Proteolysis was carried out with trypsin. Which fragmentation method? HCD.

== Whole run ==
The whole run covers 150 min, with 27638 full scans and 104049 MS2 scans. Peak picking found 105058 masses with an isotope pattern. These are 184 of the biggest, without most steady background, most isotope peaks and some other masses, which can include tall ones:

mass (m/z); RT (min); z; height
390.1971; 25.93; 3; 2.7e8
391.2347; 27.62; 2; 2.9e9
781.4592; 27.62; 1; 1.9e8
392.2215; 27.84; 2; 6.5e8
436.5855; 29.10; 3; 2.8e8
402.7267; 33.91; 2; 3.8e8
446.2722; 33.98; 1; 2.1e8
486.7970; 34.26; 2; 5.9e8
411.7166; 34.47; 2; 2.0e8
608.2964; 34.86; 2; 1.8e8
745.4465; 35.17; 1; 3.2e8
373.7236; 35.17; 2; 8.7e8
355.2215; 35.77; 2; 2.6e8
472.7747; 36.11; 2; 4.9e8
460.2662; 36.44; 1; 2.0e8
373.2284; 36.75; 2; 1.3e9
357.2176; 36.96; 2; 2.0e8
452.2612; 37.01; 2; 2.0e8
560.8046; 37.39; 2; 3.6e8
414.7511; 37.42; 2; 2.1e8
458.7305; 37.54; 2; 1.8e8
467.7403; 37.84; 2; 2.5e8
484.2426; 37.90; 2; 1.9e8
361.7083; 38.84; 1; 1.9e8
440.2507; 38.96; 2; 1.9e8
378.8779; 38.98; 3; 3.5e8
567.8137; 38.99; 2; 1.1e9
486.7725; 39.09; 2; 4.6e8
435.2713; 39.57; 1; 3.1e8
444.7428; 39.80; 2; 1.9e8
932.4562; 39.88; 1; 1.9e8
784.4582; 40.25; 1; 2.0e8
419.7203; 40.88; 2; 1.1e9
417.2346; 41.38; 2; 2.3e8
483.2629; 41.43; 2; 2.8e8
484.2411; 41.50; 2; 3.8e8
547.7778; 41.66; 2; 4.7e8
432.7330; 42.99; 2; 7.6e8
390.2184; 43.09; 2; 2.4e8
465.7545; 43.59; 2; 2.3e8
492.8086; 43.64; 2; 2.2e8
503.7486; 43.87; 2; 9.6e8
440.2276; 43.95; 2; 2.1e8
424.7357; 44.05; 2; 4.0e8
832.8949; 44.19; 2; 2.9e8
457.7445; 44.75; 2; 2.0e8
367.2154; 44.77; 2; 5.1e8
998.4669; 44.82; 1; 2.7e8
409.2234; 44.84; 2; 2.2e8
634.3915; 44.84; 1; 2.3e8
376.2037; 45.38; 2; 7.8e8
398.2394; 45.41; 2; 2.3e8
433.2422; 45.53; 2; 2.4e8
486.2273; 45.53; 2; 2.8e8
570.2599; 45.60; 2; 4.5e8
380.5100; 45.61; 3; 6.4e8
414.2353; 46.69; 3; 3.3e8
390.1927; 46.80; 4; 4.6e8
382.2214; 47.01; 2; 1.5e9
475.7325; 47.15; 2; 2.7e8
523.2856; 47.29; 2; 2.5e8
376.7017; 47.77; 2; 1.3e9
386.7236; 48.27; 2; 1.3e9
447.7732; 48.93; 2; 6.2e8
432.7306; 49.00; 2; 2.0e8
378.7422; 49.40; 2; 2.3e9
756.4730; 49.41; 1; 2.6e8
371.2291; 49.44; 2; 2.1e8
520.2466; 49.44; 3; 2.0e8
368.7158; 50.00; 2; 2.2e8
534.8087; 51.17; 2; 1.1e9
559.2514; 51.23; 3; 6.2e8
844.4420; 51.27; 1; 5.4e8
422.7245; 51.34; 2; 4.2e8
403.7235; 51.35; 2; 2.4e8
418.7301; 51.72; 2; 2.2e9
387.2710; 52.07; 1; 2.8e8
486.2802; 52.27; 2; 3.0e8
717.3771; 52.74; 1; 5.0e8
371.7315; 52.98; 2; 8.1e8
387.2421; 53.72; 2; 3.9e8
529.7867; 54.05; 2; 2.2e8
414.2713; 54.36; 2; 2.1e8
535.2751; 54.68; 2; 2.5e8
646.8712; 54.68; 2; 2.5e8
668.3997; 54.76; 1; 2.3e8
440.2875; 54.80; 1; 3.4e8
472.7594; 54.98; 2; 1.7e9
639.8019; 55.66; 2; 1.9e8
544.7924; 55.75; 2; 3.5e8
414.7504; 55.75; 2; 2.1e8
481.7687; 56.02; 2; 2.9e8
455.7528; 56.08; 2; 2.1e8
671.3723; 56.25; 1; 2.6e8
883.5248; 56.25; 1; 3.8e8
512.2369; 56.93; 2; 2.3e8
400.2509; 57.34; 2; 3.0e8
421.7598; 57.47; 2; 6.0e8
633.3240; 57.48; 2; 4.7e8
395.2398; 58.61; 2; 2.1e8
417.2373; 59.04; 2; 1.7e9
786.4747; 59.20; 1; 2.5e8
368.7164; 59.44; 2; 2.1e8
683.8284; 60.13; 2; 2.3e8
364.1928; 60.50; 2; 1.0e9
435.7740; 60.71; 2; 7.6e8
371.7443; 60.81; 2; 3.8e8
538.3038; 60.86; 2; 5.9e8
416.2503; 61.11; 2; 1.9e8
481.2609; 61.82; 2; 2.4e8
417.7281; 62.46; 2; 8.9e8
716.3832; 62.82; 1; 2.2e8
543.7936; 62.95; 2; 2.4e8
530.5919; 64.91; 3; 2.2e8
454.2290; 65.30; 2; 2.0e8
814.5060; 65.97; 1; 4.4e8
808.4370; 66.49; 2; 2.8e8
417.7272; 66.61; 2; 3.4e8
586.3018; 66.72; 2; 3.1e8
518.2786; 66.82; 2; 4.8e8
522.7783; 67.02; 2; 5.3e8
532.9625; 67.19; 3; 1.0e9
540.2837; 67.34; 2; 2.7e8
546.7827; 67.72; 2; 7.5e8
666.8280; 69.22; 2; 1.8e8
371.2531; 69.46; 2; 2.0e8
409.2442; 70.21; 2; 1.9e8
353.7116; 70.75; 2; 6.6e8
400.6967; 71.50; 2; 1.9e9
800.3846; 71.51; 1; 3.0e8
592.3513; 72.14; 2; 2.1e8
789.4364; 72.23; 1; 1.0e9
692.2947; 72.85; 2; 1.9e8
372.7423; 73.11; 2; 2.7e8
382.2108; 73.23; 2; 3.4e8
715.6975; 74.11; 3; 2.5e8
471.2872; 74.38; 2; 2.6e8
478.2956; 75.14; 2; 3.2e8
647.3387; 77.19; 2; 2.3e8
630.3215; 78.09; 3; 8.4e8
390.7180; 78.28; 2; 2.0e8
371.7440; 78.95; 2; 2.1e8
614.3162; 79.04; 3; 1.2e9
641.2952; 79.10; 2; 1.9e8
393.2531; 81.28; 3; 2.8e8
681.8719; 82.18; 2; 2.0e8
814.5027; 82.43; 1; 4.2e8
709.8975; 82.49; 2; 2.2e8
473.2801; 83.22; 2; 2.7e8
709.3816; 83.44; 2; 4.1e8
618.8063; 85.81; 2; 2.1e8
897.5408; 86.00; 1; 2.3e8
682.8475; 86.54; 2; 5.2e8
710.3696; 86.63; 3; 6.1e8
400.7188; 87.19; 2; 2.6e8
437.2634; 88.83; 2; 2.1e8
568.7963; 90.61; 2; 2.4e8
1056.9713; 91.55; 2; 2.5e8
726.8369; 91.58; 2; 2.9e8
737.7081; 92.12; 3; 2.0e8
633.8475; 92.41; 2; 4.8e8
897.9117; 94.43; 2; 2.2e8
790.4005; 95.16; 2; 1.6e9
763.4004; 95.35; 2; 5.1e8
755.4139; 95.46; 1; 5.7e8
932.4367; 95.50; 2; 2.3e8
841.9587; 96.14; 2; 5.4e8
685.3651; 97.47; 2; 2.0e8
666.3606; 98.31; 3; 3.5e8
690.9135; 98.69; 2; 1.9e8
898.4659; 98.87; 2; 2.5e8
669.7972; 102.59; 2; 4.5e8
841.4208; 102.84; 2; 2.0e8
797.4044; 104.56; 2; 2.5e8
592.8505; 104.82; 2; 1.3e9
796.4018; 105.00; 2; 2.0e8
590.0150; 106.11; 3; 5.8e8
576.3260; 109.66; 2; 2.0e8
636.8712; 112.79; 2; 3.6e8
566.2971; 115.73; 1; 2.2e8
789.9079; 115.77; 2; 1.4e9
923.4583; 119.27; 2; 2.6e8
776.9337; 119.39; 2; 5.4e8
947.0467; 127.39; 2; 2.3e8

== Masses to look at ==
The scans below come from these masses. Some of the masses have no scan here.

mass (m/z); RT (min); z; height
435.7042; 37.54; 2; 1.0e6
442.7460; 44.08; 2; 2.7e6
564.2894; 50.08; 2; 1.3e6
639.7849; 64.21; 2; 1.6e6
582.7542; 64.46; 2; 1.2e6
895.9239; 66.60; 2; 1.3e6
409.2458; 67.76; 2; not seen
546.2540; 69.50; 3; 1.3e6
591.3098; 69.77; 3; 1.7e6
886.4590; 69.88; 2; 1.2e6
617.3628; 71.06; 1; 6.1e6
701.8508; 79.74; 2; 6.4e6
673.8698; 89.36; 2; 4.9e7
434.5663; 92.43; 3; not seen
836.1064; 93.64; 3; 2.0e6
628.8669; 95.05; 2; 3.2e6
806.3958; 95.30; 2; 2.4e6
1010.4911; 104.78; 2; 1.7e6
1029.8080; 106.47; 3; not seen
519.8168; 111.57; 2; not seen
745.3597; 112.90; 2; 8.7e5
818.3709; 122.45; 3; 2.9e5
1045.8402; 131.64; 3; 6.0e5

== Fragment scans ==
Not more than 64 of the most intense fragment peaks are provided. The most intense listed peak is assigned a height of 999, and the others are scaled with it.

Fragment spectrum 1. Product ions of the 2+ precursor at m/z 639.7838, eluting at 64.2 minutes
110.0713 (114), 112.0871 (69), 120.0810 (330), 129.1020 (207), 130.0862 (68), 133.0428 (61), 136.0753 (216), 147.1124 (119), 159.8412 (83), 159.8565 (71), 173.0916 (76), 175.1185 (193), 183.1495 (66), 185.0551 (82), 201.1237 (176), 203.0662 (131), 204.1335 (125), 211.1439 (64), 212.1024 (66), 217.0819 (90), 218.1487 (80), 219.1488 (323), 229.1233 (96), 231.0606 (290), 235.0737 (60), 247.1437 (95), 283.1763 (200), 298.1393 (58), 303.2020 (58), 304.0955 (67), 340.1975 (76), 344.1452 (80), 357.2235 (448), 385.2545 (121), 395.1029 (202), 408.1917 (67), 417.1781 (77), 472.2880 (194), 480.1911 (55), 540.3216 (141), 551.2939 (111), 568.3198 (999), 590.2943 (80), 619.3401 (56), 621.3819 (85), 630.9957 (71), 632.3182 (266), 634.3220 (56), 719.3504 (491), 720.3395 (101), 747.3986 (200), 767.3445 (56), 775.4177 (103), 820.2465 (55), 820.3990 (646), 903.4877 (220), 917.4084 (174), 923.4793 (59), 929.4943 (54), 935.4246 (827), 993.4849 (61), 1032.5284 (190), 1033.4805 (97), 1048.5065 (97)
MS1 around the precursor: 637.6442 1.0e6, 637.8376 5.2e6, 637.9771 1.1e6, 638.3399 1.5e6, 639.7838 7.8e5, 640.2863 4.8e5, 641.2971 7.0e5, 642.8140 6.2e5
Best hit: DDLDTSC[+57.0215]SPIR [0.99]
Assignments: [(935.42, "y8"), (820.40, "y7"), (719.35, "y6"), (231.06, "b2"), (632.32, "y5"), (472.29, "y4"), (175.12, "y1"), (917.41, "y8-H2O"), (203.07, "a2"), (385.25, "y3"), (1048.51, "y9"), (344.15, "b3"), (112.09, "imm(R-NH3)"), (133.04, "imm(C(cam))")]

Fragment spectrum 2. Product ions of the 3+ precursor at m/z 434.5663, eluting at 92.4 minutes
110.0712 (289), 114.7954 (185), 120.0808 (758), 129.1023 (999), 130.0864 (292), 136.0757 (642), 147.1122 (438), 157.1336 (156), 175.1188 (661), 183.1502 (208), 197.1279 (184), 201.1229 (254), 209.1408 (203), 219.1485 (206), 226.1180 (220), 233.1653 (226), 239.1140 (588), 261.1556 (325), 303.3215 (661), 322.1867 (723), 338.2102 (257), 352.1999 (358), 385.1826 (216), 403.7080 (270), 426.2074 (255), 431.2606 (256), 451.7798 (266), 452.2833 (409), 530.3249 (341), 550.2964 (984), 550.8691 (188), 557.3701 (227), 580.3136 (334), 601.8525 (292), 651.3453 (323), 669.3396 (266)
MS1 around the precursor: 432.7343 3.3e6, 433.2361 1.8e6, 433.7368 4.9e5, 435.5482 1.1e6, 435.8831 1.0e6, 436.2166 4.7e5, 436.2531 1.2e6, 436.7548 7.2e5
Best hit: THLLDATDIFR [0.99]
Assignments: [(550.30, "y4"), (120.08, "imm(F)"), (322.19, "y2"), (175.12, "y1"), (239.11, "b2"), (352.20, "b3"), (580.31, "b5"), (651.35, "b6"), (110.07, "imm(H)")]

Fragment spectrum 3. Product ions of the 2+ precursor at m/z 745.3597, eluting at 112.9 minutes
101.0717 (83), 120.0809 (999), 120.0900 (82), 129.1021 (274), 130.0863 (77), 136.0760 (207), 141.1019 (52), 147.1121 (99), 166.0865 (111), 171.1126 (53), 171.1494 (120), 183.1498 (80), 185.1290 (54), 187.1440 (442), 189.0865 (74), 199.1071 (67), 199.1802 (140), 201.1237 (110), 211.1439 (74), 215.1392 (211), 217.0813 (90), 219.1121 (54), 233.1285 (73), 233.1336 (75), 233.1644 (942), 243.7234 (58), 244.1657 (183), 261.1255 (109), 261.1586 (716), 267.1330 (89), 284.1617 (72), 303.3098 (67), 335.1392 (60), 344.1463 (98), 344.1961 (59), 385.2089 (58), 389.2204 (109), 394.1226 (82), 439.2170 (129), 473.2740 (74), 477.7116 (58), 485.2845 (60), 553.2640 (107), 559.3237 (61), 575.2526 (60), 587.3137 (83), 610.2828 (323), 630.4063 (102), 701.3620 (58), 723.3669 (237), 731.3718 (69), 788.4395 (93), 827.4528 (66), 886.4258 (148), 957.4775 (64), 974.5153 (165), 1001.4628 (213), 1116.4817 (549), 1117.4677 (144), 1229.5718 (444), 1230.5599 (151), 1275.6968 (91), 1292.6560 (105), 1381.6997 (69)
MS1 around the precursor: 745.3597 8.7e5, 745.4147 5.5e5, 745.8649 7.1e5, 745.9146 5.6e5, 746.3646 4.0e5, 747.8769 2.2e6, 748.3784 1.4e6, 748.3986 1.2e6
Best hit: FLIDDYLGNYEK [0.99]
Assignments: [(120.08, "imm(F)"), (233.16, "a2"), (261.16, "b2"), (1116.48, "y9"), (1229.57, "y10"), (610.28, "y5"), (129.10, "y1-H2O"), (723.37, "y6"), (1001.46, "y8"), (136.08, "imm(Y)"), (886.43, "y7"), (439.22, "y3"), (553.26, "y4"), (147.11, "y1"), (344.15, "IDD internal"), (394.12, "DDY internal"), (130.09, "y1-NH3"), (171.11, "LG internal")]

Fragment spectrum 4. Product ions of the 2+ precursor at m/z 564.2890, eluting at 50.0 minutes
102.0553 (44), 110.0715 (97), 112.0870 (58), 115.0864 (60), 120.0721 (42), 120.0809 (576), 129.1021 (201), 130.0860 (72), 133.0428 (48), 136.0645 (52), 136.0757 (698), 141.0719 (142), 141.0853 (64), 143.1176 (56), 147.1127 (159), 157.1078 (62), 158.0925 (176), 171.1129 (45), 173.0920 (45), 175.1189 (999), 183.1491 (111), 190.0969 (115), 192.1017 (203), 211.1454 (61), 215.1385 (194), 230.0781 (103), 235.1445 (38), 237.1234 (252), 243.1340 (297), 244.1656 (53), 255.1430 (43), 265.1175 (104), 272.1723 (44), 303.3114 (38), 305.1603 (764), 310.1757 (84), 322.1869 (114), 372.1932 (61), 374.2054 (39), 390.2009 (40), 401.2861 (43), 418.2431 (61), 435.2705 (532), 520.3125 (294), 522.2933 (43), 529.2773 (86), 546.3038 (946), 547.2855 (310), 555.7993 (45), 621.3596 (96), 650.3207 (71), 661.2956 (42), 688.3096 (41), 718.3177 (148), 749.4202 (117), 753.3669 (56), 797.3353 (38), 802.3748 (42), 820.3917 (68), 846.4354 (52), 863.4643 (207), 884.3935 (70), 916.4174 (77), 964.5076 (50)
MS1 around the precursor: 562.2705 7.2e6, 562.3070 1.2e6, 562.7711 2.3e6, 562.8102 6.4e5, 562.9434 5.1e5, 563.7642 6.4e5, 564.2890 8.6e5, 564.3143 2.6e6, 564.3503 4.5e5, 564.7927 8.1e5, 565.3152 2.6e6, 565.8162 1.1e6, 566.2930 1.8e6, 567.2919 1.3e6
Best hit: YTNGATPLYK [0.99]
Assignments: [(136.08, "imm(Y)"), (520.31, "y4"), (237.12, "a2"), (863.46, "y8"), (129.10, "y1-H2O"), (147.11, "y1"), (749.42, "y7"), (265.12, "b2"), (621.36, "y5"), (310.18, "y2"), (130.09, "y1-NH3"), (846.44, "y8-NH3"), (964.51, "y9"), (374.21, "PLY internal")]

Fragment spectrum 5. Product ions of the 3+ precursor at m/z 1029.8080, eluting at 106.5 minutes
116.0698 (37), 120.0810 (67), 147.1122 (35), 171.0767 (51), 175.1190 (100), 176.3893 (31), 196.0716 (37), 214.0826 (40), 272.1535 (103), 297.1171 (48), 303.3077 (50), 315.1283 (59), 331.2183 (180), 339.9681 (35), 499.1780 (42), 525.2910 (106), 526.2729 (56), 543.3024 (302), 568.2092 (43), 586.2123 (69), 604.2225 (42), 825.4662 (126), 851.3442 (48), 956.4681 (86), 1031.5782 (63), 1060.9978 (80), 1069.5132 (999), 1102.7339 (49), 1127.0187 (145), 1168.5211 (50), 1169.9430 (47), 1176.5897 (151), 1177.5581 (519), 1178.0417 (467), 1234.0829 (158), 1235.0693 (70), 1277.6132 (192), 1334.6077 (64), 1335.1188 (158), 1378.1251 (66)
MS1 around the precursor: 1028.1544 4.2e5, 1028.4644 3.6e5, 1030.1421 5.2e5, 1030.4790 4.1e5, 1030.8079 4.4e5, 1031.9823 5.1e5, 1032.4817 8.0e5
Best hit: GSSTSNSITDPESSYLNSNDLLFDPDRR [0.90]
Assignments: [(1069.51, "y18²⁺"), (1177.56, "y20²⁺"), (543.30, "y4"), (1277.61, "y22²⁺"), (331.22, "y2"), (1234.08, "y21²⁺"), (1335.12, "y23²⁺+i"), (1127.02, "y19²⁺"), (525.29, "y4-H2O"), (272.15, "y4²⁺"), (175.12, "y1"), (956.47, "y16²⁺"), (1061.00, "y18-NH3²⁺"), (120.08, "imm(F)"), (1378.13, "y24²⁺"), (1334.61, "y23²⁺"), (1031.58, "y8"), (315.13, "b4-H2O"), (526.27, "y4-NH3"), (1168.52, "y20-H2O²⁺"), (604.22, "b7-NH3"), (214.08, "b3-H2O")]

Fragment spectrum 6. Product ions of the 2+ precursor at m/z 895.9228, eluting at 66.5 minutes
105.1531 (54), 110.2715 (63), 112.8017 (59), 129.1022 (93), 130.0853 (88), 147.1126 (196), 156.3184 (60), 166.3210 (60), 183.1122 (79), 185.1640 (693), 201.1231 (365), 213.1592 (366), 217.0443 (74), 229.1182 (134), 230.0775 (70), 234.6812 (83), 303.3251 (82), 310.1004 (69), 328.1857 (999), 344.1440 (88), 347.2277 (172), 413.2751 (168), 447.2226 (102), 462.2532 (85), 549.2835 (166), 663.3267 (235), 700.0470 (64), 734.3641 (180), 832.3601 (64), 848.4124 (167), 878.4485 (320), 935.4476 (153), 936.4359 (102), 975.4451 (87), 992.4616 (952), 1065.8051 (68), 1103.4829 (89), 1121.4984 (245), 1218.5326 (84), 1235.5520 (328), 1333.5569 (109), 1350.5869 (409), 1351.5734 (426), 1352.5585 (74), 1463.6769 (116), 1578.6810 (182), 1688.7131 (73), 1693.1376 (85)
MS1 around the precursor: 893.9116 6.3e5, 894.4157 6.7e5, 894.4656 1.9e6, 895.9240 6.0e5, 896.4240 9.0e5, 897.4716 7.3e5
Best hit: LVDIDNEGSNANSDSLK [0.99]
Assignments: [(328.19, "b3"), (992.46, "y10"), (185.16, "a2"), (1350.59, "y13"), (213.16, "b2"), (201.12, "SL internal"), (1235.55, "y12"), (1121.50, "y11"), (663.33, "y6"), (147.11, "y1"), (1578.68, "y15"), (734.36, "y7"), (347.23, "y3"), (848.41, "y8"), (549.28, "y5"), (935.45, "y9"), (229.12, "DI internal"), (1463.68, "y14"), (1333.56, "y13-NH3"), (129.10, "y1-H2O"), (1103.48, "y11-H2O"), (344.14, "DID internal"), (130.09, "y1-NH3"), (975.45, "y10-NH3"), (462.25, "y4"), (1218.53, "y12-NH3"), (183.11, "SL-H2O internal"), (230.08, "DN internal")]

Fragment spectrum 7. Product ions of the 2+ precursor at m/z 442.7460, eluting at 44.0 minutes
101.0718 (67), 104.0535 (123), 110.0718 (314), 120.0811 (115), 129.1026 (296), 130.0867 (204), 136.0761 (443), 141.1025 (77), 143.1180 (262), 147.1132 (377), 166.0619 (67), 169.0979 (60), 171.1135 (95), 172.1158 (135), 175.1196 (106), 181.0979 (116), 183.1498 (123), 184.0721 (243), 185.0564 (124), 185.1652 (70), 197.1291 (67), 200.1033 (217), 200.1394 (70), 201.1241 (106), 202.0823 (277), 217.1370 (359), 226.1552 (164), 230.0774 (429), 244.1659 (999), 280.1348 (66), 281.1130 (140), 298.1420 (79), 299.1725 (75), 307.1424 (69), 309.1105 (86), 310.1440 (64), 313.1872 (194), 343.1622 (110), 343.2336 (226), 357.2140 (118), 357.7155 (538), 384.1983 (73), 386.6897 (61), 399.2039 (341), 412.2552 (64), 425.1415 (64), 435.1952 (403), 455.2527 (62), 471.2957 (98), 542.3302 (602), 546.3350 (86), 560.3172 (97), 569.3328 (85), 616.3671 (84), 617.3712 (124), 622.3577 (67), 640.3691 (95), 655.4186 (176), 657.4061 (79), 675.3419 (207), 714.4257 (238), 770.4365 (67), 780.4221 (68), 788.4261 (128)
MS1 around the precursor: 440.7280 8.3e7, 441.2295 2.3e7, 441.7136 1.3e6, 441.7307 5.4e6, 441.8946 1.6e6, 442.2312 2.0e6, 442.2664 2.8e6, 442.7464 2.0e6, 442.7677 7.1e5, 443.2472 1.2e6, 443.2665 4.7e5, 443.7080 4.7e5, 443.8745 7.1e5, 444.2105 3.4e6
Best hit: NDIAQVPK [0.99]
Assignments: [(244.17, "y2"), (542.33, "y5"), (230.08, "b2"), (147.11, "y1"), (129.10, "y1-H2O"), (202.08, "a2"), (343.23, "y3"), (130.09, "y1-NH3"), (313.19, "IAQ internal"), (655.42, "y6"), (226.16, "y2-H2O"), (343.16, "b3"), (471.30, "y4"), (299.17, "AQV internal"), (770.44, "y7"), (101.07, "imm(Q)"), (412.26, "IAQV internal")]

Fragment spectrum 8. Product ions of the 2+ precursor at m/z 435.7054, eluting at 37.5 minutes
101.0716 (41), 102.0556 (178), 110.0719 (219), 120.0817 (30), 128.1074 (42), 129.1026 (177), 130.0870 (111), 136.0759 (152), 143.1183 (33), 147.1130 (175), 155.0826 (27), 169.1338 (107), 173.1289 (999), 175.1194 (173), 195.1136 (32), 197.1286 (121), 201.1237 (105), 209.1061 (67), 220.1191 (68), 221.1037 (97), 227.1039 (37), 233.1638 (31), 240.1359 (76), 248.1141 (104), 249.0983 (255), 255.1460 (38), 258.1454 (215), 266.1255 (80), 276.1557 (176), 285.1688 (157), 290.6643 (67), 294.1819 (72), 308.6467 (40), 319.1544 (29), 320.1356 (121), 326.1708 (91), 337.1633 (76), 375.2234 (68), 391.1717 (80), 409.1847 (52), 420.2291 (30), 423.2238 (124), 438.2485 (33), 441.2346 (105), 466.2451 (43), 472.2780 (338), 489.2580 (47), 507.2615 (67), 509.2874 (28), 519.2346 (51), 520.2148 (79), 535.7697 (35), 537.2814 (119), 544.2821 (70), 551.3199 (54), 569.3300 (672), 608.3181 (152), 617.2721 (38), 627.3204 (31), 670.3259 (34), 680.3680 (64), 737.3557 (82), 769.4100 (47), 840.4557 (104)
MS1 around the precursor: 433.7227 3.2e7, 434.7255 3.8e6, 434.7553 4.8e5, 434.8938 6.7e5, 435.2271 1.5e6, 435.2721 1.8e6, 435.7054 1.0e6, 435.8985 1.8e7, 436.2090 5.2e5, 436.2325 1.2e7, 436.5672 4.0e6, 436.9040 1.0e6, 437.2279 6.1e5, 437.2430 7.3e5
Best hit: EAYSC[+57.0215]LK [0.90]
Assignments: [(102.06, "a1"), (129.10, "y1-H2O"), (147.11, "y1"), (136.08, "imm(Y)"), (130.09, "y1-NH3"), (507.26, "y4"), (489.26, "y4-H2O"), (670.33, "y5"), (420.23, "y3")]

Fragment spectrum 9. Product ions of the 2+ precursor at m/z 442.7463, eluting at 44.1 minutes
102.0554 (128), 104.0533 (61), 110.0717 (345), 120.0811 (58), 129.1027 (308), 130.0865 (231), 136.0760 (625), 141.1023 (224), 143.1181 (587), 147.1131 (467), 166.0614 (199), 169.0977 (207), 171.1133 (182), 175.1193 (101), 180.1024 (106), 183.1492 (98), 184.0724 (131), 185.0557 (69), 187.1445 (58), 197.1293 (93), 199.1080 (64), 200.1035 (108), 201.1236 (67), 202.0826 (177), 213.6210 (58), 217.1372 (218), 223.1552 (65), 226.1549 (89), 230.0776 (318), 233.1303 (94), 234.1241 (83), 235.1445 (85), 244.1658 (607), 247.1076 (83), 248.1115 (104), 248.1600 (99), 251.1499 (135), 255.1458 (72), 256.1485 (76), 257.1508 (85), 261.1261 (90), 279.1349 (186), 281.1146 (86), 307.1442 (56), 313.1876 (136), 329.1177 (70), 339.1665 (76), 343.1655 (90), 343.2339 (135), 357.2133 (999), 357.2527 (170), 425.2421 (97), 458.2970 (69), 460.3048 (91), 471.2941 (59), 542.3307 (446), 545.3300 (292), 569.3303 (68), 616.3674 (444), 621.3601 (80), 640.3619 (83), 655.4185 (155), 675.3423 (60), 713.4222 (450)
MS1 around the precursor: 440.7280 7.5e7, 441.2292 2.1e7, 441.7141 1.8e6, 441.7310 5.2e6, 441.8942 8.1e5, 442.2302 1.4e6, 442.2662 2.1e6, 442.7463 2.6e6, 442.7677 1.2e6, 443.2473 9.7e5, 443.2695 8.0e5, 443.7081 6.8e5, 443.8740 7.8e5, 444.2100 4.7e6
Same precursor as scan 7 and at about the same time. The peaks in common include that scan's b2, b3, y1, y2, y3, y4, y5 and y6.
Best hit: NDIAQVPK [0.99]
Assignments: [(244.17, "y2"), (147.11, "y1"), (542.33, "y5"), (230.08, "b2"), (129.10, "y1-H2O"), (130.09, "y1-NH3"), (202.08, "a2"), (655.42, "y6"), (313.19, "IAQ internal"), (343.23, "y3"), (343.17, "b3"), (226.15, "y2-H2O"), (471.29, "y4")]

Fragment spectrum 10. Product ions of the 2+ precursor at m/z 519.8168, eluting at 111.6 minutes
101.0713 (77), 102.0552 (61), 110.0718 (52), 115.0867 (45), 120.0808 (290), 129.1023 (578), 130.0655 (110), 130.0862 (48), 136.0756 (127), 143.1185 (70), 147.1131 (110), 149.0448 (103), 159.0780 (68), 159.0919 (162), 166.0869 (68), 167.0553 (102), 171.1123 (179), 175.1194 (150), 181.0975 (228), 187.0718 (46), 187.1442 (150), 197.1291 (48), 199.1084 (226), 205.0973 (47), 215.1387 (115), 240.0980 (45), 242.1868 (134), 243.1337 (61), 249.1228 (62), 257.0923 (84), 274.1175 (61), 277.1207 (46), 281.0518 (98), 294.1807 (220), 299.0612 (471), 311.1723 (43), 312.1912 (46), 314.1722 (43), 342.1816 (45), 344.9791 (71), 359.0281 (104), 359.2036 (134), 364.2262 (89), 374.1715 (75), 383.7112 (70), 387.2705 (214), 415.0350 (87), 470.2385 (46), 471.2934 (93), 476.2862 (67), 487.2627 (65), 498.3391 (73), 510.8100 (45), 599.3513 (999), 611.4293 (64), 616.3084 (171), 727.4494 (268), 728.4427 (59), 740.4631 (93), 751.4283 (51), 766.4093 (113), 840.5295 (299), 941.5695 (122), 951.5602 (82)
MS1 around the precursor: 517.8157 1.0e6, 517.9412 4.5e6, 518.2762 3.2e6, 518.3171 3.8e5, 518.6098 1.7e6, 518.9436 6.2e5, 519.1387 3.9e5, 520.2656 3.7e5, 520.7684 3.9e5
Best hit: PTLKPDVLR [0.99]
Assignments: [(599.35, "y5"), (840.53, "y7"), (727.45, "y6"), (181.10, "b2-H2O"), (199.11, "b2"), (294.18, "b3-H2O"), (387.27, "y3"), (171.11, "a2"), (175.12, "y1"), (941.57, "y8"), (471.29, "y8²⁺"), (364.23, "y6²⁺"), (751.43, "b7"), (312.19, "b3"), (510.81, "p-H2O²⁺")]

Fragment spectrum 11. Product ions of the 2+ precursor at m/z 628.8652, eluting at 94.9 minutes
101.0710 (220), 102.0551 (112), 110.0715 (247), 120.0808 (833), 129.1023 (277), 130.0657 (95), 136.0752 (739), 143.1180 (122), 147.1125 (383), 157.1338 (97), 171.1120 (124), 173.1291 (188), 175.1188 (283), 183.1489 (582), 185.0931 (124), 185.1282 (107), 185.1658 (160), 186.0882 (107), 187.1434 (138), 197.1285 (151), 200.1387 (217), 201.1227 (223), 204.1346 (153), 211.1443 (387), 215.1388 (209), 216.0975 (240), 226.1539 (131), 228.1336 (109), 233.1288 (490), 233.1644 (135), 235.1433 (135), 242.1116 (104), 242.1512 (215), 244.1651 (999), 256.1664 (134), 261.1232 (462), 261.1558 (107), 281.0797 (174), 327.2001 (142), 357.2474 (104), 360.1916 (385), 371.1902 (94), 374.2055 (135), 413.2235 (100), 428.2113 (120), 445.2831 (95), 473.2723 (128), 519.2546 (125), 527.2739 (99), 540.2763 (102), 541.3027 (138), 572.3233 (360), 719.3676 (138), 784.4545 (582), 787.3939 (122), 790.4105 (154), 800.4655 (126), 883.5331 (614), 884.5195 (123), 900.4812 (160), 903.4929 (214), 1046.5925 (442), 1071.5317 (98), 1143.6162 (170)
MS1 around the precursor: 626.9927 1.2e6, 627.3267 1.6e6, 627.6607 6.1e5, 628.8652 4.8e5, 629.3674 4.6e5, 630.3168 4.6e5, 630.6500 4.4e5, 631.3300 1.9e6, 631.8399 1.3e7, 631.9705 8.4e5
Best hit: LPYVLNAEIPK [0.99]
Assignments: [(244.17, "y2"), (136.08, "imm(Y)"), (883.53, "y8"), (183.15, "a2"), (784.45, "y7"), (1046.59, "y9"), (211.14, "b2"), (360.19, "PYV internal"), (147.11, "y1"), (572.32, "y10²⁺"), (129.10, "y1-H2O"), (900.48, "b8"), (327.20, "VLN internal"), (374.21, "b3"), (226.15, "y2-H2O"), (473.27, "b4"), (428.21, "LNAE internal"), (102.06, "imm(E)"), (357.25, "y3"), (445.28, "a4")]

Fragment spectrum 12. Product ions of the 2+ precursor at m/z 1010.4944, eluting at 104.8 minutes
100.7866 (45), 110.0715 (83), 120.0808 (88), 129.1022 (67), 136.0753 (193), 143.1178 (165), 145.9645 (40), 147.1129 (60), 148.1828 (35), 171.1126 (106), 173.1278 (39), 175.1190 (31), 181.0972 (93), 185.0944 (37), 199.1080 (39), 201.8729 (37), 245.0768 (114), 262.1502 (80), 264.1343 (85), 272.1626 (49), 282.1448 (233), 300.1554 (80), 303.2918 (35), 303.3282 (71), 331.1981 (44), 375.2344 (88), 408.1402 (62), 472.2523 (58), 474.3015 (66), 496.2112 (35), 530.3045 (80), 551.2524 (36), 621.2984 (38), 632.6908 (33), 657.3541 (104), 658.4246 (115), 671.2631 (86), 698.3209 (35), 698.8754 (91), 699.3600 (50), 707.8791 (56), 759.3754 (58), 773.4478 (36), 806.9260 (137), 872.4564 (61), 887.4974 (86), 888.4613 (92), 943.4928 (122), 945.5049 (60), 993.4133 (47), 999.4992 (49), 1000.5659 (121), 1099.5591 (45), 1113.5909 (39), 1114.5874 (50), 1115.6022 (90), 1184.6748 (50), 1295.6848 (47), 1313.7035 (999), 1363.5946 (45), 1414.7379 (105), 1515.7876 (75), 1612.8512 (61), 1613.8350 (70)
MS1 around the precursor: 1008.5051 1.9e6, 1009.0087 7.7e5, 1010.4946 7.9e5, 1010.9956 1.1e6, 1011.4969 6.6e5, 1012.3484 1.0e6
Best hit: EDYPTTPTDINDALVISR [0.99]
Assignments: [(1313.70, "y12"), (282.14, "PTT-H2O internal"), (136.08, "imm(Y)"), (806.93, "y15²⁺"), (1000.57, "y9"), (658.42, "y6"), (245.08, "b2"), (171.11, "PT-CO internal"), (1414.74, "y13"), (657.35, "y12²⁺"), (181.10, "PT-H2O internal"), (888.46, "y16²⁺"), (698.88, "y13-H2O²⁺"), (1115.60, "y10"), (375.23, "y3"), (887.50, "y8"), (262.15, "y2"), (300.16, "PTT internal"), (1515.79, "y14"), (474.30, "y4"), (408.14, "b3"), (1612.85, "y15"), (707.88, "y13²⁺"), (699.36, "y13-NH3²⁺"), (1295.68, "y12-H2O"), (199.11, "PT internal"), (773.45, "y7"), (175.12, "y1")]

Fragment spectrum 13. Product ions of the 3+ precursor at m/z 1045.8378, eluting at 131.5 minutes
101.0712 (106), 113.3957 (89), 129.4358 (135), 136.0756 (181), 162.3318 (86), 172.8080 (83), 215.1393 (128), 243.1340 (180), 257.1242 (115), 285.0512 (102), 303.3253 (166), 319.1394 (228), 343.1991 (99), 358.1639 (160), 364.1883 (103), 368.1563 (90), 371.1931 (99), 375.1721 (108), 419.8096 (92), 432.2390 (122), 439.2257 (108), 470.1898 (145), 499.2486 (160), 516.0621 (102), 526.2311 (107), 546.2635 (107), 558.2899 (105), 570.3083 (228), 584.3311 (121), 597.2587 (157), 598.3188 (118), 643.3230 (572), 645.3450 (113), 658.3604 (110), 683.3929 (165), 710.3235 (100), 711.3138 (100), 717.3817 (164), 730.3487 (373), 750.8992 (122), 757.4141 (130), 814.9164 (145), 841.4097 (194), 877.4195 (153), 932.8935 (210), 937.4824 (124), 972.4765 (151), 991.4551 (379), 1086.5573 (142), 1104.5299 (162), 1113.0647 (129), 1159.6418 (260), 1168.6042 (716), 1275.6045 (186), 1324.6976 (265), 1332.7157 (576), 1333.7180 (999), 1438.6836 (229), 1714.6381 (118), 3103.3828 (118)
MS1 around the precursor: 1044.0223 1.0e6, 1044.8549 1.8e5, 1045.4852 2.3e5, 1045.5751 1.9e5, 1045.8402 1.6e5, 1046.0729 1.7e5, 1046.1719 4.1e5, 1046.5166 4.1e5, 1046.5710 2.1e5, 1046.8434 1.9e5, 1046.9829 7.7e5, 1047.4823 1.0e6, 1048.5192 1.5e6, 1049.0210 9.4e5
Best hit: LEQQVNELVNSINSEYGNLNFSPVQHY [0.99]
Assignments: [(643.32, "y5"), (991.46, "y8"), (730.35, "y6"), (1438.68, "y12"), (319.14, "y2"), (841.41, "b7"), (1275.60, "y11"), (136.08, "imm(Y)"), (243.13, "b2"), (1104.53, "y9"), (499.25, "b4"), (877.42, "y7"), (1086.56, "y9-H2O"), (215.14, "a2"), (598.32, "b5"), (546.26, "y4"), (101.07, "imm(Q)"), (711.31, "y12-NH3²⁺"), (343.20, "a3"), (371.19, "b3")]

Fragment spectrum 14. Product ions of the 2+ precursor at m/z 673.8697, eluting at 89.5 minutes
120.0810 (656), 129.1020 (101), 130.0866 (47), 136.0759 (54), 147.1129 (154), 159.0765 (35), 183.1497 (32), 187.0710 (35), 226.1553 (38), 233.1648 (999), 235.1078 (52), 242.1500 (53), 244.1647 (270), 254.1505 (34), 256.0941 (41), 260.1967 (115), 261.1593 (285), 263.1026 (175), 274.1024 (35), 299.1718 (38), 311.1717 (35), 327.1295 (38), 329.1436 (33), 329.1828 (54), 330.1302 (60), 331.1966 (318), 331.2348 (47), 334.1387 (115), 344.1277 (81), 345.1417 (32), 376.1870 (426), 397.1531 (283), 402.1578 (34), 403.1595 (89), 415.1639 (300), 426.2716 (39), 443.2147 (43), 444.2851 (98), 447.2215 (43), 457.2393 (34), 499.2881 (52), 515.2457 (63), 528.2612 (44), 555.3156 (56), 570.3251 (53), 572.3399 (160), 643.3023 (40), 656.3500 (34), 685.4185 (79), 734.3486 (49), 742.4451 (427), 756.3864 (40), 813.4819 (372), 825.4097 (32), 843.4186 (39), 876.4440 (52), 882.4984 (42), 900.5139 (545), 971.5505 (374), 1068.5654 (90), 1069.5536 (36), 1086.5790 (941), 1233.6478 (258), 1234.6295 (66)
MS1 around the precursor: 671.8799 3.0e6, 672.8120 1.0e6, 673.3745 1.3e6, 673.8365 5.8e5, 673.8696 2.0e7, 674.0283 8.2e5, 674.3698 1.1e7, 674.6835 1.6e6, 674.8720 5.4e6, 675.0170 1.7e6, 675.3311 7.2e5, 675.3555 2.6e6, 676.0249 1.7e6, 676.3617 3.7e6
Best hit: IFDASAGIQLSPK [0.99]
Assignments: [(233.16, "a2"), (1086.58, "y11"), (120.08, "imm(F)"), (900.51, "y9"), (742.45, "y7"), (376.19, "b3"), (971.55, "y10"), (813.48, "y8"), (331.20, "y3"), (261.16, "b2"), (244.16, "y2"), (1233.65, "y12"), (263.10, "FD internal"), (572.34, "y5"), (147.11, "y1"), (334.14, "FDA internal"), (129.10, "y1-H2O"), (444.29, "y4"), (1068.57, "y11-H2O"), (685.42, "y6"), (555.32, "y5-NH3"), (329.18, "QLS internal"), (242.15, "IQ internal"), (235.11, "FD-CO internal"), (130.09, "y1-NH3"), (447.22, "b4"), (882.50, "y9-H2O"), (256.09, "DAS-H2O internal"), (426.27, "y4-H2O"), (226.16, "y2-H2O"), (299.17, "GIQ internal"), (1069.55, "y11-NH3"), (187.07, "DA internal"), (311.17, "QLS-H2O internal"), (274.10, "DAS internal"), (159.08, "AS internal"), (345.14, "DASA internal")]

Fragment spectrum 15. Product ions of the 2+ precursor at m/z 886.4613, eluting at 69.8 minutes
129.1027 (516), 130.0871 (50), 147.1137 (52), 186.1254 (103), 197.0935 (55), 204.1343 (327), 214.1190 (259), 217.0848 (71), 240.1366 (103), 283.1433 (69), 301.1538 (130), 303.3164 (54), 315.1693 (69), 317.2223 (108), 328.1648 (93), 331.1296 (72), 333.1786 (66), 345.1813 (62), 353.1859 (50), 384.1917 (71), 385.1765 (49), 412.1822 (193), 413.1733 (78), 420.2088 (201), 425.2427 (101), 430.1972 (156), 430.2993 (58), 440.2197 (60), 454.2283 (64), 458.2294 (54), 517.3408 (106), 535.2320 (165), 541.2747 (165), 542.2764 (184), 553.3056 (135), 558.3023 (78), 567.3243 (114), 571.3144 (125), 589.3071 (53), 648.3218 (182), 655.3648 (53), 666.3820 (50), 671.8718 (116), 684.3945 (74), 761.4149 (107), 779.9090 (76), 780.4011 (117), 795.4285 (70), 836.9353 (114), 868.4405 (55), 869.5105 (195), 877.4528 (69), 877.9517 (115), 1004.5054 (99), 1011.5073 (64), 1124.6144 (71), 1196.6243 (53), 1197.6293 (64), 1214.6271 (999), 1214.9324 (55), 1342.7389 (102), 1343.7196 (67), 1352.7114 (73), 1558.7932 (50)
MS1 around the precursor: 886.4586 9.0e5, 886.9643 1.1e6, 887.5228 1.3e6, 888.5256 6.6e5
Best hit: VNSEKPINEILDSEGK [0.99]
Assignments: [(1214.63, "y11"), (129.10, "y1-H2O"), (204.13, "y2"), (214.12, "b2"), (420.21, "y4"), (412.18, "b4-H2O"), (648.32, "y6"), (535.23, "y5"), (541.27, "b5-NH3"), (430.20, "b4"), (301.15, "b3"), (671.87, "y12²⁺"), (877.95, "p-NH3²⁺"), (836.94, "y15²⁺"), (761.41, "y7"), (186.13, "a2"), (1342.74, "y12"), (1004.51, "y9"), (558.30, "b5"), (413.17, "b4-NH3"), (779.91, "y14²⁺"), (1352.71, "b12"), (331.13, "NSE internal"), (1124.61, "b10"), (217.08, "SE internal"), (283.14, "b3-H2O"), (877.45, "p-H2O²⁺"), (315.17, "y3-H2O"), (333.18, "y3"), (1011.51, "b9"), (1197.63, "y11-NH3"), (345.18, "SEK internal"), (197.09, "b2-NH3"), (1196.62, "y11-H2O"), (147.11, "y1"), (130.09, "y1-NH3"), (1558.79, "y14")]

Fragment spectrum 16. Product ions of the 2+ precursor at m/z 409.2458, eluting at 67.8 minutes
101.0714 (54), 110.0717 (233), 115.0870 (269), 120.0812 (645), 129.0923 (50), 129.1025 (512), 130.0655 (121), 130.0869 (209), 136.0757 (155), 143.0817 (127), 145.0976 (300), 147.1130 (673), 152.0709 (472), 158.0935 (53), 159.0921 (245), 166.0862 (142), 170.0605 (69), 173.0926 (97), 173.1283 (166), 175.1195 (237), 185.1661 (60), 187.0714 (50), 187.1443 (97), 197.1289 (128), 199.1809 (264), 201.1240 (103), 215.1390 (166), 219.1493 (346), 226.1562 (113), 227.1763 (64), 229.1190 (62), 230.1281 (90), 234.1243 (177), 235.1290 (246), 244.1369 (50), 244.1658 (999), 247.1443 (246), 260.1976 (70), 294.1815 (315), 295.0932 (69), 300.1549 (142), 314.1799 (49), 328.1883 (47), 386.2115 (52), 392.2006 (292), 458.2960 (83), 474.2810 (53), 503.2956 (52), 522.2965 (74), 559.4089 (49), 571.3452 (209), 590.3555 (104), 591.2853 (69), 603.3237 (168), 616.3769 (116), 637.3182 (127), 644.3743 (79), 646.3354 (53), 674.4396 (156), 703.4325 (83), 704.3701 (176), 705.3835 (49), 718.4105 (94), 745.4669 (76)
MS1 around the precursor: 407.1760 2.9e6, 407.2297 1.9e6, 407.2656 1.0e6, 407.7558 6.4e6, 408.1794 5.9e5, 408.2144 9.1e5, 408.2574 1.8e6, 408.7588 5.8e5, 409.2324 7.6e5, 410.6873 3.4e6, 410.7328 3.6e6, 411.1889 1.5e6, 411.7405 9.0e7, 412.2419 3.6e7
Best hit: VFVIDPK [0.95]
Assignments: [(244.17, "y2"), (147.11, "y1"), (120.08, "imm(F)"), (129.10, "y1-H2O"), (219.15, "a2"), (247.14, "b2"), (130.09, "y1-NH3"), (571.35, "y5"), (226.16, "y2-H2O"), (718.41, "y6"), (328.19, "VID internal")]

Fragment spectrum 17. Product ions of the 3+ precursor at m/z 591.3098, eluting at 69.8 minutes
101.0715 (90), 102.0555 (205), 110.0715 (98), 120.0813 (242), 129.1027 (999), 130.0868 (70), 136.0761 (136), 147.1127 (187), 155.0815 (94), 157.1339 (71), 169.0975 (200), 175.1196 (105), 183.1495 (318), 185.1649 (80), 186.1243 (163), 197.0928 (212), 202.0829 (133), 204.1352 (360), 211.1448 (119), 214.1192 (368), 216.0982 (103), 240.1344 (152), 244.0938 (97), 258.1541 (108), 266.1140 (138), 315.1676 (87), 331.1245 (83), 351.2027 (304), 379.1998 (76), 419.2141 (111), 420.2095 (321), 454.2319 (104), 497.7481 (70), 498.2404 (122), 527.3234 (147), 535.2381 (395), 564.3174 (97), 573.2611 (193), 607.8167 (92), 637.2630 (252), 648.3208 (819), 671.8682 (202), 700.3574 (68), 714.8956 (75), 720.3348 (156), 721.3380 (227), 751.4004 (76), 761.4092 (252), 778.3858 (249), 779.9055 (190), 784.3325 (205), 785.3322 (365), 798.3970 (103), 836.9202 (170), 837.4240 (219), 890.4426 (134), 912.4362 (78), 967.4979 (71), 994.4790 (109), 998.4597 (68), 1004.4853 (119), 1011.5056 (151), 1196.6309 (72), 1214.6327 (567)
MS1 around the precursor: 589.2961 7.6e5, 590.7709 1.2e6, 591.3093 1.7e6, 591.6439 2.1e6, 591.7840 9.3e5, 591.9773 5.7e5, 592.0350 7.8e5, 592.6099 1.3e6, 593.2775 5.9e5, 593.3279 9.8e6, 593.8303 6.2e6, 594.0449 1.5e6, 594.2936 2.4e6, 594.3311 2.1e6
The same neutral mass as scan 15, in a different charge state and at about the same time. Recurring here: scan 15's y5, y6, y7, y9, y11, y12²⁺, y14²⁺ and y15²⁺.
Best hit: VNSEKPINEILDSEGK [0.99]
Assignments: [(129.10, "y1-H2O"), (648.32, "y6"), (1214.63, "y11"), (535.24, "y5"), (214.12, "b2"), (204.14, "y2"), (420.21, "y4"), (183.15, "PI-CO internal"), (761.41, "y7"), (837.42, "y15²⁺+i"), (197.09, "b2-NH3"), (102.06, "imm(E)"), (671.87, "y12²⁺"), (779.91, "y14²⁺"), (147.11, "y1"), (836.92, "y15²⁺"), (186.12, "a2"), (1011.51, "b9"), (890.44, "y8"), (202.08, "NS internal"), (211.14, "PI internal"), (1004.49, "y9"), (994.48, "b9-NH3"), (454.23, "PINE internal"), (216.10, "NE-CO internal"), (244.09, "NE internal"), (607.82, "y11²⁺"), (315.17, "y3-H2O"), (331.12, "NSE internal"), (751.40, "b7-NH3"), (1196.63, "y11-H2O"), (130.09, "y1-NH3"), (497.75, "b9-NH3²⁺")]

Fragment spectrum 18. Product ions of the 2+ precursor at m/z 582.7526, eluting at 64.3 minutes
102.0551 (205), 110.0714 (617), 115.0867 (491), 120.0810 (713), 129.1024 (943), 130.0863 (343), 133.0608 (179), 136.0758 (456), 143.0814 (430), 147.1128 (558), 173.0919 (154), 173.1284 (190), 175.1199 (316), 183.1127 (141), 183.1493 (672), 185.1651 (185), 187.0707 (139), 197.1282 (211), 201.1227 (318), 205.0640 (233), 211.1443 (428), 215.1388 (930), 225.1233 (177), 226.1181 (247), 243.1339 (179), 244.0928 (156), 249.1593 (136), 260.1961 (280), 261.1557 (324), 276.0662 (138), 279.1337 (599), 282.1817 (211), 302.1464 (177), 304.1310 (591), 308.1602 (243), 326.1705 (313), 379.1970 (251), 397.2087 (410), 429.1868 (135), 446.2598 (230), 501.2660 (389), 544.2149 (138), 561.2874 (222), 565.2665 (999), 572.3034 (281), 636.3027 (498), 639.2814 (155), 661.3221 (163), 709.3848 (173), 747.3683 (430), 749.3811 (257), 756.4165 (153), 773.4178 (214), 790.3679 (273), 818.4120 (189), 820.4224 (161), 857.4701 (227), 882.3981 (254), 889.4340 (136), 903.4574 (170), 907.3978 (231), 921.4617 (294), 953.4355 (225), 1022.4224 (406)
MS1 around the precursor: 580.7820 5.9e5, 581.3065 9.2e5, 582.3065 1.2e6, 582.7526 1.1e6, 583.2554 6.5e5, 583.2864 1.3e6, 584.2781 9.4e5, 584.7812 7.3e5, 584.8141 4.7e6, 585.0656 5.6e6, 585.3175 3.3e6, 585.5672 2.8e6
Best hit: AADC[+57.0215]WDGELK [0.99]
Assignments: [(129.10, "y1-H2O"), (147.11, "y1"), (115.09, "a2"), (143.08, "b2"), (747.37, "y6"), (1022.42, "y8"), (130.09, "y1-NH3"), (260.20, "y2"), (907.40, "y7"), (446.26, "y4"), (561.29, "y5"), (102.06, "imm(E)")]

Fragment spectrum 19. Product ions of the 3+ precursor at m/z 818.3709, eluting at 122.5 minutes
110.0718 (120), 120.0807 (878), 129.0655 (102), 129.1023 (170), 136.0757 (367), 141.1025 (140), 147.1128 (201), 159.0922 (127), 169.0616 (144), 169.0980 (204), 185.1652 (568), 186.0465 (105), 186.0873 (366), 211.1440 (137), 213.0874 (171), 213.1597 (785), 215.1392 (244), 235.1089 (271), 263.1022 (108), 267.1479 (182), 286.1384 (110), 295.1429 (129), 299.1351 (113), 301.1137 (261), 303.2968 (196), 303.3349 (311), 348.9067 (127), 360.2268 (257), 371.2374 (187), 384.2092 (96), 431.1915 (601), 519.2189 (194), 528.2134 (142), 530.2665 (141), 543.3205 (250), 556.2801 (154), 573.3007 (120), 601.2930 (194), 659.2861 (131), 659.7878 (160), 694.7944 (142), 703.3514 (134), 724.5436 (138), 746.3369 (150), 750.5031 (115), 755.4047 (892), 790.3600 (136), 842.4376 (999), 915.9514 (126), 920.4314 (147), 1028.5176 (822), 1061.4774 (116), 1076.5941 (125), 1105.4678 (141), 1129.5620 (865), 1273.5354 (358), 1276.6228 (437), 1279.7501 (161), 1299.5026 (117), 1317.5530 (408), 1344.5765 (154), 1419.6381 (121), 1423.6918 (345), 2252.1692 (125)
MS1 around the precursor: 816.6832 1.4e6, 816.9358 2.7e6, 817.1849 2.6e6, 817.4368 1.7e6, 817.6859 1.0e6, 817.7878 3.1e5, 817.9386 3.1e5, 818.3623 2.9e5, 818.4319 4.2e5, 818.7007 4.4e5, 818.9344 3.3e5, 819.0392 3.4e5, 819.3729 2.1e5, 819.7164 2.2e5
Best hit: none found

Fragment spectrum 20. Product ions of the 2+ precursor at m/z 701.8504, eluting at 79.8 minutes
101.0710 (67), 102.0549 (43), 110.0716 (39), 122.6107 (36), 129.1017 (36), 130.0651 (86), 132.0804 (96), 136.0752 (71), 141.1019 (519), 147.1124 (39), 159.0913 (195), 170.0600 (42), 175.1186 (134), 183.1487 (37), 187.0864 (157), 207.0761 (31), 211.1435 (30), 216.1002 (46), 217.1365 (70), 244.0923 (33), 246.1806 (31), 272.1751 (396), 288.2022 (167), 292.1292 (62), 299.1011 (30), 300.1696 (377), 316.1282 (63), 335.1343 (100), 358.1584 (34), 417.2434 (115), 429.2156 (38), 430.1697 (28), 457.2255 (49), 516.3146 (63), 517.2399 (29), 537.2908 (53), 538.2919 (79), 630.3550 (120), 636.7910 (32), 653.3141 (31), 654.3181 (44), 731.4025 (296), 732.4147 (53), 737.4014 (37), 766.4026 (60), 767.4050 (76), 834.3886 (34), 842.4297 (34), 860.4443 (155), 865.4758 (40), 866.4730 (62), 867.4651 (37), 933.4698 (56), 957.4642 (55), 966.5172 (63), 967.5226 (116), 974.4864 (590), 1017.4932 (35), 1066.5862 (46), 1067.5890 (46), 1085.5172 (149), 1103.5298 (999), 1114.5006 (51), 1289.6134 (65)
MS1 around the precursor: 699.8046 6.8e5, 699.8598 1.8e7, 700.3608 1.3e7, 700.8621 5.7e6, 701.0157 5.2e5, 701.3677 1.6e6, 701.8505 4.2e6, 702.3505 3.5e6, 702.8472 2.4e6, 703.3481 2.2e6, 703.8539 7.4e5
Best hit: LWENETNVELR [0.99]
Assignments: [(1103.53, "y9"), (974.49, "y8"), (272.18, "a2"), (300.17, "b2"), (731.40, "y6"), (159.09, "imm(W)"), (288.20, "y2"), (860.44, "y7"), (1085.52, "y9-H2O"), (175.12, "y1"), (630.36, "y5"), (417.24, "y3"), (1289.61, "y10"), (516.31, "y4"), (316.13, "WE internal"), (957.46, "y8-NH3"), (102.05, "imm(E)"), (429.22, "b3"), (842.43, "y7-H2O"), (244.09, "EN internal"), (636.79, "y10-NH3²⁺"), (430.17, "WEN internal")]

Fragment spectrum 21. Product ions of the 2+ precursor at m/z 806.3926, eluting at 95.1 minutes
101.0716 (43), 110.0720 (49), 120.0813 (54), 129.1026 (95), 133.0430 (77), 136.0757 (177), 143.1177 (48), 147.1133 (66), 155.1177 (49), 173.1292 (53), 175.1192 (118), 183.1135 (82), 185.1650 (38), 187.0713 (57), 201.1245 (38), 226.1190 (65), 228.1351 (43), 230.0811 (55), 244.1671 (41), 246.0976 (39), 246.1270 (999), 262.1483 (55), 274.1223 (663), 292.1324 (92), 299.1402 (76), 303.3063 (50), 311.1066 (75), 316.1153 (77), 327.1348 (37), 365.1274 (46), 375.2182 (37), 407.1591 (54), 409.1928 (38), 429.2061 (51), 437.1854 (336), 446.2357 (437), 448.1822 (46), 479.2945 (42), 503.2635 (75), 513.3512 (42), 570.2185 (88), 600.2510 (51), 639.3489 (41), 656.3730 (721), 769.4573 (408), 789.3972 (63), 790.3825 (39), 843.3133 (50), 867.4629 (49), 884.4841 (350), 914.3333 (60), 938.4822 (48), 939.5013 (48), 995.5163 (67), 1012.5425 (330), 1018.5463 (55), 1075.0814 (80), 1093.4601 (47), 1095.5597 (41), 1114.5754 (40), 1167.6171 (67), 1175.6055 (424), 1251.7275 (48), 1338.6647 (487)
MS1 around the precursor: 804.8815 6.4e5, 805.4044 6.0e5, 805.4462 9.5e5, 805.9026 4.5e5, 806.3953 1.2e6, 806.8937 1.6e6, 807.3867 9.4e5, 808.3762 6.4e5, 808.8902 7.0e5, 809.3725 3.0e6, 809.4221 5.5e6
Best hit: C[+57.0215]IYYQDLPLPSSR [0.99]
Assignments: [(246.13, "a2"), (656.37, "y6"), (274.12, "b2"), (1338.66, "y11"), (446.24, "y4"), (1175.61, "y10"), (769.46, "y7"), (884.48, "y8"), (437.19, "b3"), (1012.54, "y9"), (136.08, "imm(Y)"), (175.12, "y1"), (570.22, "YYQD internal"), (133.04, "a1"), (299.14, "YY-CO internal"), (995.52, "y9-NH3"), (262.15, "y2"), (407.16, "YQD internal"), (429.21, "y4-NH3"), (600.25, "b4"), (867.46, "y8-NH3"), (101.07, "imm(Q)"), (639.35, "y6-NH3"), (409.19, "a3"), (327.13, "YY internal")]

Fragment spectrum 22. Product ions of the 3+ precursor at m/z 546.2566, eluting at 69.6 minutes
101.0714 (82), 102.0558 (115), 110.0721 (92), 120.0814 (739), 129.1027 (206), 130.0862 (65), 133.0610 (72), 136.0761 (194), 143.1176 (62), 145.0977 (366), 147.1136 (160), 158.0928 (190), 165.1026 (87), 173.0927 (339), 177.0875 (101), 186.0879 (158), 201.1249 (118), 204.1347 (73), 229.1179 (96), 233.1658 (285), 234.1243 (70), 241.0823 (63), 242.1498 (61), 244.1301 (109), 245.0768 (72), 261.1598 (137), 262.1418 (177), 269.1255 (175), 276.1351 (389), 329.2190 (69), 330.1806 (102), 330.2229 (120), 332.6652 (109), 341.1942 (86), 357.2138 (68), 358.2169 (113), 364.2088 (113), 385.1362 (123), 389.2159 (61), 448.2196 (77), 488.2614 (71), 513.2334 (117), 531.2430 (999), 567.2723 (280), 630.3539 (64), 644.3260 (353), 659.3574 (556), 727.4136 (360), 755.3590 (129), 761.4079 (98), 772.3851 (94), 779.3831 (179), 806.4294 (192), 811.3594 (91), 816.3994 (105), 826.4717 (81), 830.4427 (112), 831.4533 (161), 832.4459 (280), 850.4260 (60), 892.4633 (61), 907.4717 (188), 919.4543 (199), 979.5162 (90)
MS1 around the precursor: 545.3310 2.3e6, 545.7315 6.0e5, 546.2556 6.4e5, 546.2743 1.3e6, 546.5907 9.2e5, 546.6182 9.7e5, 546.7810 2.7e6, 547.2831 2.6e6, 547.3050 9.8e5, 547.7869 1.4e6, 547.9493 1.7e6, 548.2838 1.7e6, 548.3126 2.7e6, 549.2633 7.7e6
Best hit: IDEEEEIYQFHGK [0.99]
Assignments: [(120.08, "imm(F)"), (567.27, "y9-NH3²⁺"), (129.10, "y1-H2O"), (136.08, "imm(Y)"), (779.38, "y6"), (147.11, "y1"), (201.12, "a2"), (102.06, "imm(E)"), (229.12, "b2"), (110.07, "imm(H)"), (341.19, "y3"), (101.07, "imm(Q)"), (204.13, "y2"), (488.26, "y4"), (130.09, "y1-NH3"), (892.46, "y7")]
Likely interfering peptide: TAFQIPGDDK [z=2] - b2 173.09, y2 262.14, b4 448.22, y5 531.24, y6 644.33, y7 772.39, y8 919.45

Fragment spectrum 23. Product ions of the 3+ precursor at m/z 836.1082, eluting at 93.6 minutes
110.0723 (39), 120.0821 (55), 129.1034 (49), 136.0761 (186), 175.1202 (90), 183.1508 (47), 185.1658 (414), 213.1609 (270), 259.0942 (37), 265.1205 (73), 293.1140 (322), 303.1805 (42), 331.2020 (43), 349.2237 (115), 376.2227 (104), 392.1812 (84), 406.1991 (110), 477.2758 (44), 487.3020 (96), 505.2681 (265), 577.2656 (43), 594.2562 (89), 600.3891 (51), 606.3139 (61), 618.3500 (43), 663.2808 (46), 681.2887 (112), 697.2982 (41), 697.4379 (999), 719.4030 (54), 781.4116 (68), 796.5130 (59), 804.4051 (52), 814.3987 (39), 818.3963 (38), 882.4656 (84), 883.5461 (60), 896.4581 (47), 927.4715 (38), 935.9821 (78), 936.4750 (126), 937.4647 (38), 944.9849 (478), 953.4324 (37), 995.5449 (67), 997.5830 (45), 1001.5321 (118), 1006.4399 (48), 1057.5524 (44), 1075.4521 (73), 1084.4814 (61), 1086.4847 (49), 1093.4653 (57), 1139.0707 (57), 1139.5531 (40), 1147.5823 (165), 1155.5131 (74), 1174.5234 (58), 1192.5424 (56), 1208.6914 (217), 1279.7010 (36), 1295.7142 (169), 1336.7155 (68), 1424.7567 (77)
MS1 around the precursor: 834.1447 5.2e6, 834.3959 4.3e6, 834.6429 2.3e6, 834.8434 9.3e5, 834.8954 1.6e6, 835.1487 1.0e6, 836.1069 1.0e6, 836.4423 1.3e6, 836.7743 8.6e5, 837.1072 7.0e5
Best hit: LVYEIPTEHESPNNSVPLALQR [0.99]
Assignments: [(697.44, "y6"), (944.98, "y17²⁺"), (185.17, "a2"), (293.11, "YE internal"), (213.16, "b2"), (505.27, "b4"), (1208.69, "y11"), (136.08, "imm(Y)"), (1295.71, "y12"), (1147.58, "y20²⁺"), (936.48, "y17-NH3²⁺"), (1001.53, "y18²⁺"), (349.22, "y6²⁺"), (681.29, "PTEHES internal"), (406.20, "YEI internal"), (376.22, "b3"), (487.30, "y4"), (175.12, "y1"), (594.26, "PTEHE internal"), (392.18, "VYE internal"), (935.98, "y17-H2O²⁺"), (1424.76, "y13"), (265.12, "YE-CO internal"), (781.41, "y14²⁺"), (883.55, "y8"), (796.51, "y7"), (1139.07, "y20-NH3²⁺"), (600.39, "y5"), (896.46, "y16²⁺"), (997.58, "y9"), (477.28, "a4"), (618.35, "b5"), (303.18, "y2"), (110.07, "imm(H)")]

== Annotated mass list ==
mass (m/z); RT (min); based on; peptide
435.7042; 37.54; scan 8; EAYSC[+57.0215]LK
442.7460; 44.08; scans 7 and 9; NDIAQVPK
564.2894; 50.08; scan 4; YTNGATPLYK
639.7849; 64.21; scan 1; DDLDTSC[+57.0215]SPIR
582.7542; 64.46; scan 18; AADC[+57.0215]WDGELK
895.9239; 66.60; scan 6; LVDIDNEGSNANSDSLK
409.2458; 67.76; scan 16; VFVIDPK
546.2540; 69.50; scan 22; IDEEEEIYQFHGK
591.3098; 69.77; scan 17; VNSEKPINEILDSEGK
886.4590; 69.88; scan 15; VNSEKPINEILDSEGK
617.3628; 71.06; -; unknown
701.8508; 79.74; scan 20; LWENETNVELR
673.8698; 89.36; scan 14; IFDASAGIQLSPK
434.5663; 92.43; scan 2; THLLDATDIFR
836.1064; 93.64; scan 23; LVYEIPTEHESPNNSVPLALQR
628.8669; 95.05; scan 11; LPYVLNAEIPK
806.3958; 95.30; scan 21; C[+57.0215]IYYQDLPLPSSR
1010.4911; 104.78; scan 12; EDYPTTPTDINDALVISR
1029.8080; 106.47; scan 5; GSSTSNSITDPESSYLNSNDLLFDPDRR
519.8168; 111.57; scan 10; PTLKPDVLR
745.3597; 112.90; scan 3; FLIDDYLGNYEK
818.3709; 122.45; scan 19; unknown
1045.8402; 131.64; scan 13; LEQQVNELVNSINSEYGNLNFSPVQHY